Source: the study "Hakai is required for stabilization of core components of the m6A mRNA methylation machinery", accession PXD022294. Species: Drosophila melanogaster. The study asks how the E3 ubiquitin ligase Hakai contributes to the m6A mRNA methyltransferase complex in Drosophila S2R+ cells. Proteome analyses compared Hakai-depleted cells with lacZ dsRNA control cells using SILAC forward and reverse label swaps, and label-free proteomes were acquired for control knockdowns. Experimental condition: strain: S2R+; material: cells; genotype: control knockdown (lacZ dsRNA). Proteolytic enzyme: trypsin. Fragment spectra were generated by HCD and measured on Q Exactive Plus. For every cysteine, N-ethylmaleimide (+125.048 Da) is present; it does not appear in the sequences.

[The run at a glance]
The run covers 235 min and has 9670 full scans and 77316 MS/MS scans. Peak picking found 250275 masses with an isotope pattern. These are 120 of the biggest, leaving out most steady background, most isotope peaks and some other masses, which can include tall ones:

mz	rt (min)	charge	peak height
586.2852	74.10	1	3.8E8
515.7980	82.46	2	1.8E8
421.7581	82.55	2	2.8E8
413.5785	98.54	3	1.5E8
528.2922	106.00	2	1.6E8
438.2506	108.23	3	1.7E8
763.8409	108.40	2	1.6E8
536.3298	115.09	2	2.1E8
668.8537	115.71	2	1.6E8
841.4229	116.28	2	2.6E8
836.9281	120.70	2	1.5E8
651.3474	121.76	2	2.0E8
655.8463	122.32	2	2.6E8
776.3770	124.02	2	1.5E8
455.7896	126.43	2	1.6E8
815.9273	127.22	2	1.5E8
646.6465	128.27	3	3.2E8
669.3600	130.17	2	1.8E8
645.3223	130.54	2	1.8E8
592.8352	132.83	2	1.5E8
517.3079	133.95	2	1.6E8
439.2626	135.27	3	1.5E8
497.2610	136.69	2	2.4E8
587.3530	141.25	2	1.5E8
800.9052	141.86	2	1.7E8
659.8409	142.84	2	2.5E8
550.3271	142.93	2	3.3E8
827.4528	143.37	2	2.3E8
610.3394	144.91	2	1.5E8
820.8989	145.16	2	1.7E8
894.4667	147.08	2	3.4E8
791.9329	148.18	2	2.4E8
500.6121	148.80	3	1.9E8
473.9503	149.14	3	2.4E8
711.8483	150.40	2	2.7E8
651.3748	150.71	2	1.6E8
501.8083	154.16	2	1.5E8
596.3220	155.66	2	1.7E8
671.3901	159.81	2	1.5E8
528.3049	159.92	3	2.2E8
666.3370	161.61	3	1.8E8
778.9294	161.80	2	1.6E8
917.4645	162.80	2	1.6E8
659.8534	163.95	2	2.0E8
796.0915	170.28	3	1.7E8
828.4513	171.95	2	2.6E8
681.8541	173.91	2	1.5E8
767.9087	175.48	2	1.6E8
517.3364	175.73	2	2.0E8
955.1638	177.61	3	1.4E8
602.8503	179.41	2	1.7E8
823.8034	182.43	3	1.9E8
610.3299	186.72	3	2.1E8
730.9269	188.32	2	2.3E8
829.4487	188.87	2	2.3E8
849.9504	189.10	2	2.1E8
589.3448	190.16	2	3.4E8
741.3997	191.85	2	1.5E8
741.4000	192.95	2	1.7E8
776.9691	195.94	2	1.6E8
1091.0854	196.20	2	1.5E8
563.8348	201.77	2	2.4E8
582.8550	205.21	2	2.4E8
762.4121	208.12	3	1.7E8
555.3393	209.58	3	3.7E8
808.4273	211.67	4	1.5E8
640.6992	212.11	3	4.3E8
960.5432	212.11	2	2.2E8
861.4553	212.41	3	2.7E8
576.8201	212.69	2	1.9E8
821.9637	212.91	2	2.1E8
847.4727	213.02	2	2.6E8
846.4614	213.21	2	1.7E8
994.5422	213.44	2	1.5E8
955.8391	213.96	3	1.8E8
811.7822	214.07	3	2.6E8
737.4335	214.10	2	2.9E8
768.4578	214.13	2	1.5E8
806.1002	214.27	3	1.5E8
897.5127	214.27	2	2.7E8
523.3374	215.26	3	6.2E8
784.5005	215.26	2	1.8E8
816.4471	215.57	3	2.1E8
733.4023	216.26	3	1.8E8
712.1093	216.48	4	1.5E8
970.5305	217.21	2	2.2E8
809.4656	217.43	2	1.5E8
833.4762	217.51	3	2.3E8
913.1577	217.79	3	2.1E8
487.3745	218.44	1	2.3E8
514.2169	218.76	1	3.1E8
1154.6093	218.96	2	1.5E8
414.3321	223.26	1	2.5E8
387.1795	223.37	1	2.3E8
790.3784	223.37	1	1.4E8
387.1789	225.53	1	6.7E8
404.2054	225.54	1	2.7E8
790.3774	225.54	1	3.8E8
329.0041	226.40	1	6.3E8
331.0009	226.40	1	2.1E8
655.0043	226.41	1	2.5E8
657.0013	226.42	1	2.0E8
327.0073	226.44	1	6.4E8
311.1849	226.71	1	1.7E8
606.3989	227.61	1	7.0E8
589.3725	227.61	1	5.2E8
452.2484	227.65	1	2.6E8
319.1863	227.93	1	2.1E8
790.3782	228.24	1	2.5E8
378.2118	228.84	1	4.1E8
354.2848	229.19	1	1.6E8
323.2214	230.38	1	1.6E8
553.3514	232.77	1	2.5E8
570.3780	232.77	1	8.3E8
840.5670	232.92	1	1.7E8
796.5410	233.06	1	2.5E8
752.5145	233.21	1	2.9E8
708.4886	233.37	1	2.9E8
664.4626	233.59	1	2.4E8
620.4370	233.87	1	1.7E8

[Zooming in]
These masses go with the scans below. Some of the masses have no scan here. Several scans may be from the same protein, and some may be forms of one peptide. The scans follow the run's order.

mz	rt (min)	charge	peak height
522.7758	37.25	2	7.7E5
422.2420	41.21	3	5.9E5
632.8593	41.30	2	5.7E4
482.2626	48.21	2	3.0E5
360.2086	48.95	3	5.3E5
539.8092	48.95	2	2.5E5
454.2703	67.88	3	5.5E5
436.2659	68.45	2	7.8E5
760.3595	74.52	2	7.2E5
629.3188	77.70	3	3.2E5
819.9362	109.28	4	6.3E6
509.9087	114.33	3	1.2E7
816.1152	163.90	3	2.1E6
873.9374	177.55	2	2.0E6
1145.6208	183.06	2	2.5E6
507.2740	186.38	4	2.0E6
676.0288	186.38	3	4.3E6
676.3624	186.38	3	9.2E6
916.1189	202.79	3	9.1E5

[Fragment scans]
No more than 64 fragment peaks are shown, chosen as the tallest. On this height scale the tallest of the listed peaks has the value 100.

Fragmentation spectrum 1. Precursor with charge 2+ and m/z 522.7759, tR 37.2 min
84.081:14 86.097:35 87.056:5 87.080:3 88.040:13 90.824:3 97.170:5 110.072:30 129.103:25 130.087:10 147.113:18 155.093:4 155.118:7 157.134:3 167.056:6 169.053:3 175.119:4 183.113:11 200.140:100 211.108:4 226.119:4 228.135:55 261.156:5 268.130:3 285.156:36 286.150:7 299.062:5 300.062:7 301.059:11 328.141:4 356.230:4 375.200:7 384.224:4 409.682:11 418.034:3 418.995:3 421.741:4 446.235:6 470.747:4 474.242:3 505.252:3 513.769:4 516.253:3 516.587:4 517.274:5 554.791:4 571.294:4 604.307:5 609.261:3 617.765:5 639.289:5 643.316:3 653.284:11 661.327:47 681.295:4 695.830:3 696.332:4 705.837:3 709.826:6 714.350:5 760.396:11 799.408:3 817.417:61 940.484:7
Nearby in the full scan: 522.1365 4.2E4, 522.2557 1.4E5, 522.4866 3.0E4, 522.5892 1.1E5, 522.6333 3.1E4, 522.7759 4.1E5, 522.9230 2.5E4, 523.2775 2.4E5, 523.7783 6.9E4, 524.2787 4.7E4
Best match: NLGVGSAANNK
Confidence: confident, 99%
Explained peaks: 84.081 K-NH3 immonium, 86.097 L/I immonium, 87.056 a1, 129.103 y1-H2O, 130.087 y1-NH3, 147.113 y1, 200.140 a2, 211.108 b2-NH3, 228.135 b2, 261.156 y2, 268.130 b3-NH3, 285.156 b3, 356.230 a4, 375.200 y3, 384.224 b4, 446.235 y4, 513.769 precursor-H2O^2+, 517.274 y5, 604.307 y6, 643.316 y7-H2O, 661.327 y7, 760.396 y8, 799.408 y9-H2O, 817.417 y9

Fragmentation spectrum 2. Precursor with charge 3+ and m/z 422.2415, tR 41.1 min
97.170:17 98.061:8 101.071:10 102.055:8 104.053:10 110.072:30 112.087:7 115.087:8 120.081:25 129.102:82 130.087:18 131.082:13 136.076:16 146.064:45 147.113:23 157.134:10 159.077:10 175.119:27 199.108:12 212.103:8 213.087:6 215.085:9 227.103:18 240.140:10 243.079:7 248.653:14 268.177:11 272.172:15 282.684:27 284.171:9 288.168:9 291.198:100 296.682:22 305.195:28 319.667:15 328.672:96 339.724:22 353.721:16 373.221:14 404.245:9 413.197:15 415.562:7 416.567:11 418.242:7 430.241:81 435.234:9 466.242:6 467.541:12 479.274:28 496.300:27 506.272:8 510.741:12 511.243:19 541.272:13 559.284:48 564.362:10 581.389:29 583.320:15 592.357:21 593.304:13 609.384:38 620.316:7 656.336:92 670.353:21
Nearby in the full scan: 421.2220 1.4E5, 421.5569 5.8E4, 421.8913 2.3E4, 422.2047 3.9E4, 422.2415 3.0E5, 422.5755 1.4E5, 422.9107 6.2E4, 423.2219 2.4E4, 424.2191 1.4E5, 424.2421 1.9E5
Best match: KRPNLPEGPTR
Confidence: confident, 99%
Explained peaks: 102.055 E immonium, 112.087 R-NH3 immonium, 175.119 y1, 199.108 internal PT, 212.103 internal PN, 227.103 internal PE, 240.140 b4-NH3^2+, 248.653 b4^2+, 268.177 b2-NH3, 296.682 b5-NH3^2+, 305.195 b5^2+, 319.667 y6-H2O^2+, 328.672 y6^2+, 353.721 b6^2+, 373.221 y3, 416.567 precursor-NH3^3+, 418.242 b7^2+, 430.241 y4, 479.274 b4-NH3, 496.300 b4, 541.272 y5-H2O, 559.284 y5, 581.389 a5, 592.357 b5-NH3, 609.384 b5, 656.336 y6

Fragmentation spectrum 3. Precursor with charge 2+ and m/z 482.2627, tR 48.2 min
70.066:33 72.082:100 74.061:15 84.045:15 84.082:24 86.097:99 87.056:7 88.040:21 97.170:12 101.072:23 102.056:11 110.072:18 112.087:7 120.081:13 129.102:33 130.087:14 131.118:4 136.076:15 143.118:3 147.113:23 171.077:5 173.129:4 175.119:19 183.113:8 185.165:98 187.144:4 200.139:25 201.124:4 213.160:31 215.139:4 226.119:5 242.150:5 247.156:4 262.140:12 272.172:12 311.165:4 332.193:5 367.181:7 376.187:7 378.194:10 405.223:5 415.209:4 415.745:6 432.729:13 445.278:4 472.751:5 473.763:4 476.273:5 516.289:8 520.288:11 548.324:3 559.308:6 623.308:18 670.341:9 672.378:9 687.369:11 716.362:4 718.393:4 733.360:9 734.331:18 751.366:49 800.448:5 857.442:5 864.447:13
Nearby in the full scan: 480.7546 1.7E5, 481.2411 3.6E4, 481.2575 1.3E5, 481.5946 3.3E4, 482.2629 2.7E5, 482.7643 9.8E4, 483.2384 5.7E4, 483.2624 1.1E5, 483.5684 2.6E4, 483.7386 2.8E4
Best match: VLQM(+15.99)TIDK
Confidence: confident, 99%
Explained peaks: 72.082 V immonium, 74.061 T immonium, 84.045 Q-NH3 immonium, 84.082 K-NH3 immonium, 86.097 L/I immonium, 88.040 D immonium, 101.072 Q immonium, 129.102 y1-H2O, 130.087 y1-NH3, 147.113 y1, 185.165 a2, 187.144 internal TI-CO, 213.160 b2, 215.139 internal TI, 242.150 internal LQ, 262.140 y2, 367.181 y6-H2O^2+, 376.187 y6^2+, 432.729 y7^2+, 476.273 y4, 559.308 y5-CH4SO, 623.308 y5, 687.369 y6-CH4SO, 733.360 y6-H2O, 751.366 y6, 800.448 y7-CH4SO, 864.447 y7

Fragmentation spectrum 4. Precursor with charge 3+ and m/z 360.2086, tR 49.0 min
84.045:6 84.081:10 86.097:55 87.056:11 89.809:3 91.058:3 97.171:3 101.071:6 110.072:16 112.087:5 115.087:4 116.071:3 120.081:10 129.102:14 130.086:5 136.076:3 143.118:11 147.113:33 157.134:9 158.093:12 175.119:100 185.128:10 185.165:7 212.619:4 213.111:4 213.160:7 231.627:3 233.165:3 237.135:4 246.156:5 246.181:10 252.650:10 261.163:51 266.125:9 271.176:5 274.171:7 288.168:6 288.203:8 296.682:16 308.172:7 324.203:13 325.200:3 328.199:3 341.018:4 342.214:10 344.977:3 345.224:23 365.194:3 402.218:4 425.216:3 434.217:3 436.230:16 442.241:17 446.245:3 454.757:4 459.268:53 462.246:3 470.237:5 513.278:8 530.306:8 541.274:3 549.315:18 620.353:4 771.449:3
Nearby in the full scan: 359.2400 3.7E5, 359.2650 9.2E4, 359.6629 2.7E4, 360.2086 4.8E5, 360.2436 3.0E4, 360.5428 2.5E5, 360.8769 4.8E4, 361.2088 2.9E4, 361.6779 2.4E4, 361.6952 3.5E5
Best match: AVHQLANGLR
Confidence: confident, 99%
Explained peaks: 84.045 Q-NH3 immonium, 86.097 L/I immonium, 87.056 N immonium, 101.071 Q immonium, 110.072 H immonium, 112.087 R-NH3 immonium, 143.118 a2, 157.134 internal LA-CO, 158.093 y1-NH3, 175.119 y1, 185.128 internal LA, 237.135 internal VH, 266.125 internal HQ, 271.176 y2-NH3, 288.203 y2, 308.172 b3, 328.199 y3-NH3, 345.224 y3, 365.194 internal VHQ, 436.230 b4, 442.241 y4-NH3, 446.245 y8-NH3^2+, 454.757 y8^2+, 459.268 y4, 513.278 y5-NH3, 530.306 y5, 549.315 b5, 620.353 b6, 771.449 y7

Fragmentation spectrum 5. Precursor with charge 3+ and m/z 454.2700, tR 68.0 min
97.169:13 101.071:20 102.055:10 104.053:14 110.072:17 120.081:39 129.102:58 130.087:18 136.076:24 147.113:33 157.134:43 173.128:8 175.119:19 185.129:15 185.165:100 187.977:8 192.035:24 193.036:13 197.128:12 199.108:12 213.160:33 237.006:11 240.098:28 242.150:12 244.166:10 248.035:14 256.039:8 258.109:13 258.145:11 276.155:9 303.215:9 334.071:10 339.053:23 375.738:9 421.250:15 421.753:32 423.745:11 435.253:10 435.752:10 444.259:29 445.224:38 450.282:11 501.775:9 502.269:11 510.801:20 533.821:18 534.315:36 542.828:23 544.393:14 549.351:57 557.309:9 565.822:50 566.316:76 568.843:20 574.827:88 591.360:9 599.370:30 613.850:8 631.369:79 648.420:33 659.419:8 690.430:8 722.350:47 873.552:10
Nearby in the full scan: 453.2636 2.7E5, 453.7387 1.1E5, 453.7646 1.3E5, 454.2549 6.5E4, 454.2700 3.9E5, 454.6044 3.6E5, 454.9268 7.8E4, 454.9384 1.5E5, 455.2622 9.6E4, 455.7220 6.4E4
Relative to scan 3, the neutral mass is about 397.28 Da heavier. The peaks in common include that scan's b2 and y1. Shifted by that mass, divided by the ion's charge: scan 3's y2 to 659.419 (y5 here), y4 to 873.552 (y7 here), y6^2+ to 574.827 (y9^2+ here), y7^2+ to 631.369 (y10^2+ here).
Best match: VLQM(+15.99)TIDKLRK
Confidence: confident, 99%
Explained peaks: 101.071 Q immonium, 104.053 M immonium, 129.102 y1-H2O, 130.087 y1-NH3, 147.113 y1, 185.165 a2, 213.160 b2, 303.215 y2, 421.250 y10^3+, 510.801 y8^2+, 542.828 y9-CH4SO^2+, 544.393 y4, 565.822 y9-H2O^2+, 566.316 y9-NH3^2+, 574.827 y9^2+, 599.370 y10-CH4SO^2+, 631.369 y10^2+, 659.419 y5, 873.552 y7

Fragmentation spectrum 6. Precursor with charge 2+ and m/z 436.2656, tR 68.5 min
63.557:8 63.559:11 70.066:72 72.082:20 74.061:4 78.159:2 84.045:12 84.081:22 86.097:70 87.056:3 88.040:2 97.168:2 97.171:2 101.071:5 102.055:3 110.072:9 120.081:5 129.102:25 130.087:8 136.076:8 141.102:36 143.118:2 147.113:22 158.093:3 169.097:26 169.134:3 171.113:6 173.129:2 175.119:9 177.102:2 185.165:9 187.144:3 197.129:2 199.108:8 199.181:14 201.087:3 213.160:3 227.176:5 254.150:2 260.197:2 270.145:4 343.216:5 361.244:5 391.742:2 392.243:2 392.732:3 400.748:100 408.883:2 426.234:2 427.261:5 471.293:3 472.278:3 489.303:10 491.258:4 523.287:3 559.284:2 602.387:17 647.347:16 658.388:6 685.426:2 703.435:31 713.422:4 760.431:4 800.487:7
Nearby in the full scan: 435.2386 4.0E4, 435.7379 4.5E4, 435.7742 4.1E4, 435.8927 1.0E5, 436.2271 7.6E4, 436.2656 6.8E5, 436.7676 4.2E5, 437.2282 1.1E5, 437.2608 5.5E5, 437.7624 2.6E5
Best match: APTLQTIK
Confidence: confident, 99%
Explained peaks: 70.066 P immonium, 74.061 T immonium, 84.045 Q-NH3 immonium, 84.081 K-NH3 immonium, 86.097 L/I immonium, 101.071 Q immonium, 129.102 y1-H2O, 130.087 y1-NH3, 141.102 a2, 147.113 y1, 169.097 b2, 171.113 internal PT-CO, 199.108 internal PT, 260.197 y2, 270.145 b3, 343.216 y6-H2O^2+, 361.244 y3, 391.742 y7-H2O^2+, 400.748 y7^2+, 427.261 precursor-H2O^2+, 471.293 y4-H2O, 472.278 y4-NH3, 489.303 y4, 602.387 y5, 685.426 y6-H2O, 703.435 y6, 800.487 y7

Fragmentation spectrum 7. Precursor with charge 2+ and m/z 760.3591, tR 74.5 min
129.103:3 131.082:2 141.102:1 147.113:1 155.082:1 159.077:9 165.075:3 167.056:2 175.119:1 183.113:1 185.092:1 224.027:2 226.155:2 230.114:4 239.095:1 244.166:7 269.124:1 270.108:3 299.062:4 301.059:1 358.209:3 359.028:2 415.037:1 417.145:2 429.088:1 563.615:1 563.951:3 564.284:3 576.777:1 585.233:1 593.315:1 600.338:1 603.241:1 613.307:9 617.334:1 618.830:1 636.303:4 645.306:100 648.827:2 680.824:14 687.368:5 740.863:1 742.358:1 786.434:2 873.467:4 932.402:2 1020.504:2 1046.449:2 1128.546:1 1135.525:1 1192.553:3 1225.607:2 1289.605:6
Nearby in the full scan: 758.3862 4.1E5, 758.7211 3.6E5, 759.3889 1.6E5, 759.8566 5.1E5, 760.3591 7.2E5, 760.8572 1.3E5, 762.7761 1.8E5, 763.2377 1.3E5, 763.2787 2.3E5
Best match: SAAPGDM(+15.99)SVSLENPK picked at isotope +1
Confidence: confident, 99%
Explained peaks: 129.103 y1-H2O, 131.082 a2, 147.113 y1, 155.082 internal PG, 159.077 b2, 226.155 y2-H2O, 230.114 b3, 244.166 y2, 270.108 internal PGD, 358.209 y3, 417.145 internal PGDM(+15.99), 600.338 y5, 603.241 internal PGDM(+15.99)SV, 613.307 y12-CH4SO^2+, 636.303 y12-H2O^2+, 645.306 y12^2+, 648.827 y13-CH4SO^2+, 680.824 y13^2+, 687.368 y6, 786.434 y7, 873.467 y8, 1020.504 y9, 1128.546 y11-CH4SO, 1135.525 y10, 1192.553 y11, 1225.607 y12-CH4SO, 1289.605 y12

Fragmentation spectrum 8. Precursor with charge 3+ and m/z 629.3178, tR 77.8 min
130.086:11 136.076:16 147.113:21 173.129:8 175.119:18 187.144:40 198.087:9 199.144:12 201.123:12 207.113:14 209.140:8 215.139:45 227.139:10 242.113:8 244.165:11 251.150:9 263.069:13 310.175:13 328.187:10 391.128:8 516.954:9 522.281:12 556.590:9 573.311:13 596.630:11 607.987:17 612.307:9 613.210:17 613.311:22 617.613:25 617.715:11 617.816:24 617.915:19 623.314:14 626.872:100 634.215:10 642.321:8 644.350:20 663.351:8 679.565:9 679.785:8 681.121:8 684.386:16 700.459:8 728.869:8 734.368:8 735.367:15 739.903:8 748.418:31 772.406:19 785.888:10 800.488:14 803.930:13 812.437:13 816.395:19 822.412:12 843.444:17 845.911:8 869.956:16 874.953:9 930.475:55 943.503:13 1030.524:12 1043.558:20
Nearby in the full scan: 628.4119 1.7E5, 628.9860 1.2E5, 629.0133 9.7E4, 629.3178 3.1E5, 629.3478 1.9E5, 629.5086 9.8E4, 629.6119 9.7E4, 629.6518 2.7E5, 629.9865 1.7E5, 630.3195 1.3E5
Best match: M(+15.99)DQQDPQRAPTLQTIK
Confidence: probable, 90%
Explained peaks: 130.086 y1-NH3, 147.113 y1, 263.069 b2, 391.128 b3, 607.987 precursor-CH4SO^3+, 623.314 precursor-H2O^3+, 626.872 y11^2+, 634.215 b5, 684.386 y12^2+, 739.903 y13-NH3^2+, 748.418 y13^2+, 800.488 y7, 803.930 y14-NH3^2+, 812.437 y14^2+, 869.956 y15^2+

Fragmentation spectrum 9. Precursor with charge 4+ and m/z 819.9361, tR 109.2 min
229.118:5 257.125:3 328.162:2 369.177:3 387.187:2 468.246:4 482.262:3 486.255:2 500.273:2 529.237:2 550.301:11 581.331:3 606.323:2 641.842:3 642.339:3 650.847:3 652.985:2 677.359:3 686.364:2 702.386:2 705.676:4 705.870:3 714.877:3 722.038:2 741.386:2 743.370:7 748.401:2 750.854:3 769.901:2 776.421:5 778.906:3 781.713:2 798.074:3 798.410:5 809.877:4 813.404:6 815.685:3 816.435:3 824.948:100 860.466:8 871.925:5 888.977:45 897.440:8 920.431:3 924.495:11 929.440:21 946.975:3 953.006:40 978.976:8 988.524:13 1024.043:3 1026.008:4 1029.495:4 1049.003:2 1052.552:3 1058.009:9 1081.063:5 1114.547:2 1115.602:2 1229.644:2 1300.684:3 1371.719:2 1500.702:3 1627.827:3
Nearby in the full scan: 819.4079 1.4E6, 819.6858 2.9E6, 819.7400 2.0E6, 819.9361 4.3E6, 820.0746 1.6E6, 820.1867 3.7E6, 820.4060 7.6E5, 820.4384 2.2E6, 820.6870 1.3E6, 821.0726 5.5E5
Best match: LKLNTTTAGGSAGGAAGAGAPGSGRPLNPAANAASIR picked at isotope +1
Confidence: probable, 90%
Explained peaks: 257.125 internal AAN, 328.162 internal AANA, 550.301 y17^3+, 606.323 b14-H2O^2+, 641.842 b15-H2O^2+, 642.339 b15-NH3^2+, 650.847 b15^2+, 677.359 b16-H2O^2+, 686.364 b16^2+, 702.386 y7, 705.870 b17-H2O^2+, 714.877 b17^2+, 741.386 b18-H2O^2+, 769.901 b19-H2O^2+, 776.421 y16^2+, 778.906 b19^2+, 816.435 y17-NH3^2+, 824.948 y17^2+, 860.466 y18^2+, 888.977 y19^2+, 924.495 y20^2+, 953.006 y21^2+, 988.524 y22^2+, 1024.043 y23^2+, 1052.552 y24^2+, 1081.063 y25^2+, 1115.602 b12, 1229.644 b14, 1300.684 b15, 1371.719 b16, 1627.827 b20

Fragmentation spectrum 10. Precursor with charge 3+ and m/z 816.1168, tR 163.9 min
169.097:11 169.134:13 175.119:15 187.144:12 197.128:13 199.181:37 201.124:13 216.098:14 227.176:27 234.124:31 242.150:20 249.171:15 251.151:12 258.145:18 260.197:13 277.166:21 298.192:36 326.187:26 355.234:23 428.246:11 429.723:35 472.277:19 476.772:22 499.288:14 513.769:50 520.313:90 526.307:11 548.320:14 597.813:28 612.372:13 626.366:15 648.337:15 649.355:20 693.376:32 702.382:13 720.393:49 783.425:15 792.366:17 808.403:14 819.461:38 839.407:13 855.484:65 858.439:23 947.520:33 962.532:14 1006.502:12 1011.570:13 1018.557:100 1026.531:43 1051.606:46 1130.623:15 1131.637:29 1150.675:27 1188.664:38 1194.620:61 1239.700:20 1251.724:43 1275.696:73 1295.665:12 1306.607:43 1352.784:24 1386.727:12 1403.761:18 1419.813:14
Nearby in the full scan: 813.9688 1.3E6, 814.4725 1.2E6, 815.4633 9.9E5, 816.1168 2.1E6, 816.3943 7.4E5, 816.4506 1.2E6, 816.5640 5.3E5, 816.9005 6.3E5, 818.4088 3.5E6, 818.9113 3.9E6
Best match: RLQISWAPVVTPAPAPM(+15.99)AAPVEK picked at isotope +1
Confidence: probable, 90%
Explained peaks: 258.145 y2-H2O, 355.234 internal LQI, 428.246 b7^2+, 429.723 y8^2+, 472.277 y4, 476.772 b8^2+, 513.769 y10^2+, 526.307 b9^2+, 597.813 y12^2+, 626.366 b11^2+, 648.337 y13^2+, 855.484 b7, 858.439 y8, 962.532 y10-CH4SO, 1026.531 y10, 1051.606 b9, 1130.623 y12-CH4SO, 1150.675 b10, 1194.620 y12, 1251.724 b11, 1295.665 y13, 1419.813 b13

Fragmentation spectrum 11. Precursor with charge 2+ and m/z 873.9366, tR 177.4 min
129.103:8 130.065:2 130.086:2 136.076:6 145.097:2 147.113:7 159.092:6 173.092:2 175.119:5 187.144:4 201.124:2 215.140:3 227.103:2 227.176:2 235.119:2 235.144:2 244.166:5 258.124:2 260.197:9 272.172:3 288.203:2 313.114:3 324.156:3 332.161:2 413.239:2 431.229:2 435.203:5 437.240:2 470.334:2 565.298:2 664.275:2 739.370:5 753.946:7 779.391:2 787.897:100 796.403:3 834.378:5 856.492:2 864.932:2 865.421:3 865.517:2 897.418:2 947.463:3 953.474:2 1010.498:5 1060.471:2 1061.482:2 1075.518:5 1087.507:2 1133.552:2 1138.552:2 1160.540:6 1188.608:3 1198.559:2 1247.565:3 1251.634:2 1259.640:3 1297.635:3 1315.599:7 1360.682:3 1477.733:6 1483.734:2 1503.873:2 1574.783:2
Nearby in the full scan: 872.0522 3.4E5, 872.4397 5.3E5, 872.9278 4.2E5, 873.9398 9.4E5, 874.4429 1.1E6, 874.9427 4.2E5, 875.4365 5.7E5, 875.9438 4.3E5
Best match: TAPPELQGGWFTSDLK
Confidence: confident, 99%
Explained peaks: 129.103 y1-H2O, 130.086 y1-NH3, 145.097 a2, 147.113 y1, 159.092 W immonium, 173.092 b2, 227.103 internal PE, 260.197 y2, 324.156 internal PPE, 435.203 internal WFT, 437.240 internal PPEL, 565.298 internal PPELQ, 739.370 y13^2+, 779.391 y14-NH3^2+, 787.897 y14^2+, 864.932 precursor-H2O^2+, 865.421 precursor-NH3^2+, 953.474 y8, 1010.498 y9, 1138.552 y10, 1251.634 y11, 1477.733 y13, 1574.783 y14

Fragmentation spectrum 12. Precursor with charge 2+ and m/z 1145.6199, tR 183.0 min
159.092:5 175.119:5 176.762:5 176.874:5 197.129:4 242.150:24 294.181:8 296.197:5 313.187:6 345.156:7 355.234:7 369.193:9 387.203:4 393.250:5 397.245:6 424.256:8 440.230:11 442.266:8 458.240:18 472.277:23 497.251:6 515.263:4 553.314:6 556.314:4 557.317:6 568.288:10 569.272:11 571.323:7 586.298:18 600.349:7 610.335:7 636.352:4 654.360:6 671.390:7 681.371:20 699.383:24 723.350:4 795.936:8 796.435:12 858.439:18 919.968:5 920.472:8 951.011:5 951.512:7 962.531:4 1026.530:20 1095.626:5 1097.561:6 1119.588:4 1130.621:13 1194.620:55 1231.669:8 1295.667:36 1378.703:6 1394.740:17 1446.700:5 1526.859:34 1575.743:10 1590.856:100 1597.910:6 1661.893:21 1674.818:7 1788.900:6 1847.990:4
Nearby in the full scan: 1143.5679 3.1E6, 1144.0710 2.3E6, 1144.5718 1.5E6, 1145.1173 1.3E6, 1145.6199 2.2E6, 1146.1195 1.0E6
Best match: LQISWAPVVTPAPAPM(+15.99)AAPVEK picked at isotope +1
Confidence: confident, 98%
Explained peaks: 159.092 W immonium, 197.129 internal PV, 242.150 b2, 296.197 internal PVV, 345.156 internal SWA, 355.234 b3, 369.193 internal ISW-H2O, 387.203 internal ISW, 397.245 internal PVVT, 424.256 b4-H2O, 442.266 b4, 458.240 internal ISWA, 472.277 y4, 515.263 internal QISW, 610.335 b5-H2O, 671.390 a6, 681.371 b6-H2O, 699.383 b6, 795.936 y16^2+, 796.435 b7, 858.439 y8, 962.531 y10-CH4SO, 1026.530 y10, 1095.626 b10, 1097.561 y11, 1130.621 y12-CH4SO, 1194.620 y12, 1231.669 y13-CH4SO, 1295.667 y13, 1394.740 y14, 1526.859 y16-CH4SO, 1590.856 y16, 1661.893 y17

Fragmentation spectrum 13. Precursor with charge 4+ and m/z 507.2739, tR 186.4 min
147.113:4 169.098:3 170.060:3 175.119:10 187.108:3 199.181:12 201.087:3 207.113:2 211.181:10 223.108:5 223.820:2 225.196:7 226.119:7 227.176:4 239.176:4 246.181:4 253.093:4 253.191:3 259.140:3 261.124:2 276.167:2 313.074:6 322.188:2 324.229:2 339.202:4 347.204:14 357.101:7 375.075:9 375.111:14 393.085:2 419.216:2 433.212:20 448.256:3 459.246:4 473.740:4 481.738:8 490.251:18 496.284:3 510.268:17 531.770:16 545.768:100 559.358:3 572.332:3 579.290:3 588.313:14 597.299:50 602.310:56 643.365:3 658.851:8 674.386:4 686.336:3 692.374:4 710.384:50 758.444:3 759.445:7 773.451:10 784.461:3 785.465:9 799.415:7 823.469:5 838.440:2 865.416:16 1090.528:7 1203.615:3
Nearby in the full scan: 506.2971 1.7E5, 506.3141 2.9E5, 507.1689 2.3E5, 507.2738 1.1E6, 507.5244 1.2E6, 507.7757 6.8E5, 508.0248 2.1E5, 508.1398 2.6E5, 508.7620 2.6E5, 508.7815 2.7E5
Best match: HDVDREIPQLILSYATR
Confidence: confident, 99%
Explained peaks: 175.119 y1, 199.181 internal LI-CO, 226.119 internal PQ, 227.176 internal LI, 253.093 b2, 259.140 y2-NH3, 276.167 y2, 339.202 internal IPQ, 347.204 y3, 433.212 b7^2+, 481.738 b8^2+, 496.284 internal REIP, 510.268 y4, 545.768 b9^2+, 572.332 y10-H2O^2+, 579.290 y5-H2O, 597.299 y5, 602.310 b10^2+, 658.851 b11^2+, 692.374 y6-H2O, 710.384 y6, 823.469 y7, 865.416 b7, 1090.528 b9, 1203.615 b10

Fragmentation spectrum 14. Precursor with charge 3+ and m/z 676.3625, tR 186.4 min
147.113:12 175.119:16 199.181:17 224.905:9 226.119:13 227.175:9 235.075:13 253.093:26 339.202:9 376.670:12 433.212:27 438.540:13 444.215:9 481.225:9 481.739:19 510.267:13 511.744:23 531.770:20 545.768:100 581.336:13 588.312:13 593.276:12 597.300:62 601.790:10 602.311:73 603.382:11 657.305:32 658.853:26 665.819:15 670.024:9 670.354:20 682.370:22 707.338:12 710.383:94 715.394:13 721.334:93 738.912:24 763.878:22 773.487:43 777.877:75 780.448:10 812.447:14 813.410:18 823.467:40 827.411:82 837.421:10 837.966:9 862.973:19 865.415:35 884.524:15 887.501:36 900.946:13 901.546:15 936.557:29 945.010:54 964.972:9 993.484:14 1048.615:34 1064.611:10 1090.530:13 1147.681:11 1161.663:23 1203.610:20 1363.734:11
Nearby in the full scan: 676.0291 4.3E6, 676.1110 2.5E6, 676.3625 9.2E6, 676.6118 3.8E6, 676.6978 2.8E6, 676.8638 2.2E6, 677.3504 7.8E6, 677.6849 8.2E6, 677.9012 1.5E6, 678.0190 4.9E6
Best match: HDVDREIPQLILSYATR picked at isotope +1
Confidence: confident, 99%
Explained peaks: 175.119 y1, 199.181 internal LI-CO, 226.119 internal PQ, 227.175 internal LI, 253.093 b2, 339.202 internal IPQ, 376.670 b6^2+, 433.212 b7^2+, 481.739 b8^2+, 510.267 y4, 545.768 b9^2+, 581.336 y10^2+, 597.300 y5, 602.311 b10^2+, 658.853 b11^2+, 670.024 precursor-H2O^3+, 670.354 precursor-NH3^3+, 710.383 y6, 715.394 b12^2+, 780.448 y13^2+, 823.467 y7, 837.421 a7, 837.966 y14^2+, 865.415 b7, 887.501 y15^2+, 936.557 y8, 945.010 y16^2+, 1064.611 y9, 1090.530 b9, 1161.663 y10, 1203.610 b10

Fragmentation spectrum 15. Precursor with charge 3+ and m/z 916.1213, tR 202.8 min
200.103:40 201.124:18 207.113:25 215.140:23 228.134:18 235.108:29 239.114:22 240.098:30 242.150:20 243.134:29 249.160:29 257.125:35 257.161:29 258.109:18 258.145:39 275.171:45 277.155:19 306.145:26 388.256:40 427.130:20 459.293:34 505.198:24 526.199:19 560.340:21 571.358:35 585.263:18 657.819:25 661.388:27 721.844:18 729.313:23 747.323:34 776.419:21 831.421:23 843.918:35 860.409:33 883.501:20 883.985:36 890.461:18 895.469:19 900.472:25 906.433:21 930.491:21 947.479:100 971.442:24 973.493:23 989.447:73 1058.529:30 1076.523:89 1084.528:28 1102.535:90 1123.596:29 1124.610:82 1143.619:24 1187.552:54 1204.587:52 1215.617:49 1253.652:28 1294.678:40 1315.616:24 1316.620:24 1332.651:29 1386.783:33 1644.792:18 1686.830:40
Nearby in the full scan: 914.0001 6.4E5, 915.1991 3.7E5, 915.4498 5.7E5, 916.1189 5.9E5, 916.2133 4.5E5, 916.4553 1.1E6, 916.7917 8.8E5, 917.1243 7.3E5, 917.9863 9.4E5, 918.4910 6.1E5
Best match: ELLDM(+15.99)ELELIAQQQEGNDTTAIQK
Confidence: confident, 99%
Explained peaks: 200.103 internal AQ, 215.140 a2, 240.098 internal QE-H2O, 242.150 internal IQ, 243.134 b2, 257.125 internal QQ, 257.161 y2-H2O, 258.109 internal QE, 258.145 y2-NH3, 275.171 y2, 388.256 y3, 459.293 y4, 505.198 internal LDM(+15.99)E, 560.340 y5, 657.819 y12-H2O^2+, 661.388 y6, 721.844 y13-H2O^2+, 729.313 b6-H2O, 747.323 b6, 776.419 y7, 860.409 b7, 890.461 y8, 947.479 y9, 971.442 b8-H2O, 989.447 b8, 1076.523 y10, 1084.528 b9-H2O, 1102.535 b9, 1187.552 y11-NH3, 1204.587 y11, 1215.617 b10, 1315.616 y12-NH3, 1316.620 y12-NH3 13C, 1332.651 y12

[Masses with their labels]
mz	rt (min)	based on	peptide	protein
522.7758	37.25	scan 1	NLGVGSAANNK	swm
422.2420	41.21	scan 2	KRPNLPEGPTR	swm
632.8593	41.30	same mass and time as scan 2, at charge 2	KRPNLPEGPTR	swm
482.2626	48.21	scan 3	VLQM(+15.99)TIDK	swm
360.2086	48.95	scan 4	AVHQLANGLR	swm
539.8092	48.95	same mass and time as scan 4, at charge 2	AVHQLANGLR	swm
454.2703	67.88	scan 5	VLQM(+15.99)TIDKLRK	swm
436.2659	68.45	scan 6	APTLQTIK	swm
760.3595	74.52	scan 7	SAAPGDM(+15.99)SVSLENPK picked at isotope +1	swm
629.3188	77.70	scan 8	M(+15.99)DQQDPQRAPTLQTIK	swm
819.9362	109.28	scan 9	LKLNTTTAGGSAGGAAGAGAPGSGRPLNPAANAASIR picked at isotope +1	swm
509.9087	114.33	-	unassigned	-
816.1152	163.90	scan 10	RLQISWAPVVTPAPAPM(+15.99)AAPVEK picked at isotope +1	swm
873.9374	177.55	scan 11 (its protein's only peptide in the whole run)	TAPPELQGGWFTSDLK	disp (rests on one peptide)
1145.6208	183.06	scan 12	LQISWAPVVTPAPAPM(+15.99)AAPVEK picked at isotope +1	swm
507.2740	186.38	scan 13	HDVDREIPQLILSYATR	swm
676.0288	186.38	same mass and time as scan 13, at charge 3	HDVDREIPQLILSYATR	swm
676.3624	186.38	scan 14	HDVDREIPQLILSYATR picked at isotope +1	swm
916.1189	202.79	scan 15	ELLDM(+15.99)ELELIAQQQEGNDTTAIQK	swm

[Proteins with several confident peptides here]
- Scans 1, 2, 3, 4, 5, 6, 7, 8, 9, 10, 12, 13, 14 and 15: 13 peptides of Zinc finger protein swm (swm, Q9VIV2). These scans cover residues 712-748, 757-766, 790-816, 850-873, 881-891, 909-919, 953-969 and 986-1023 of its 1062 residues.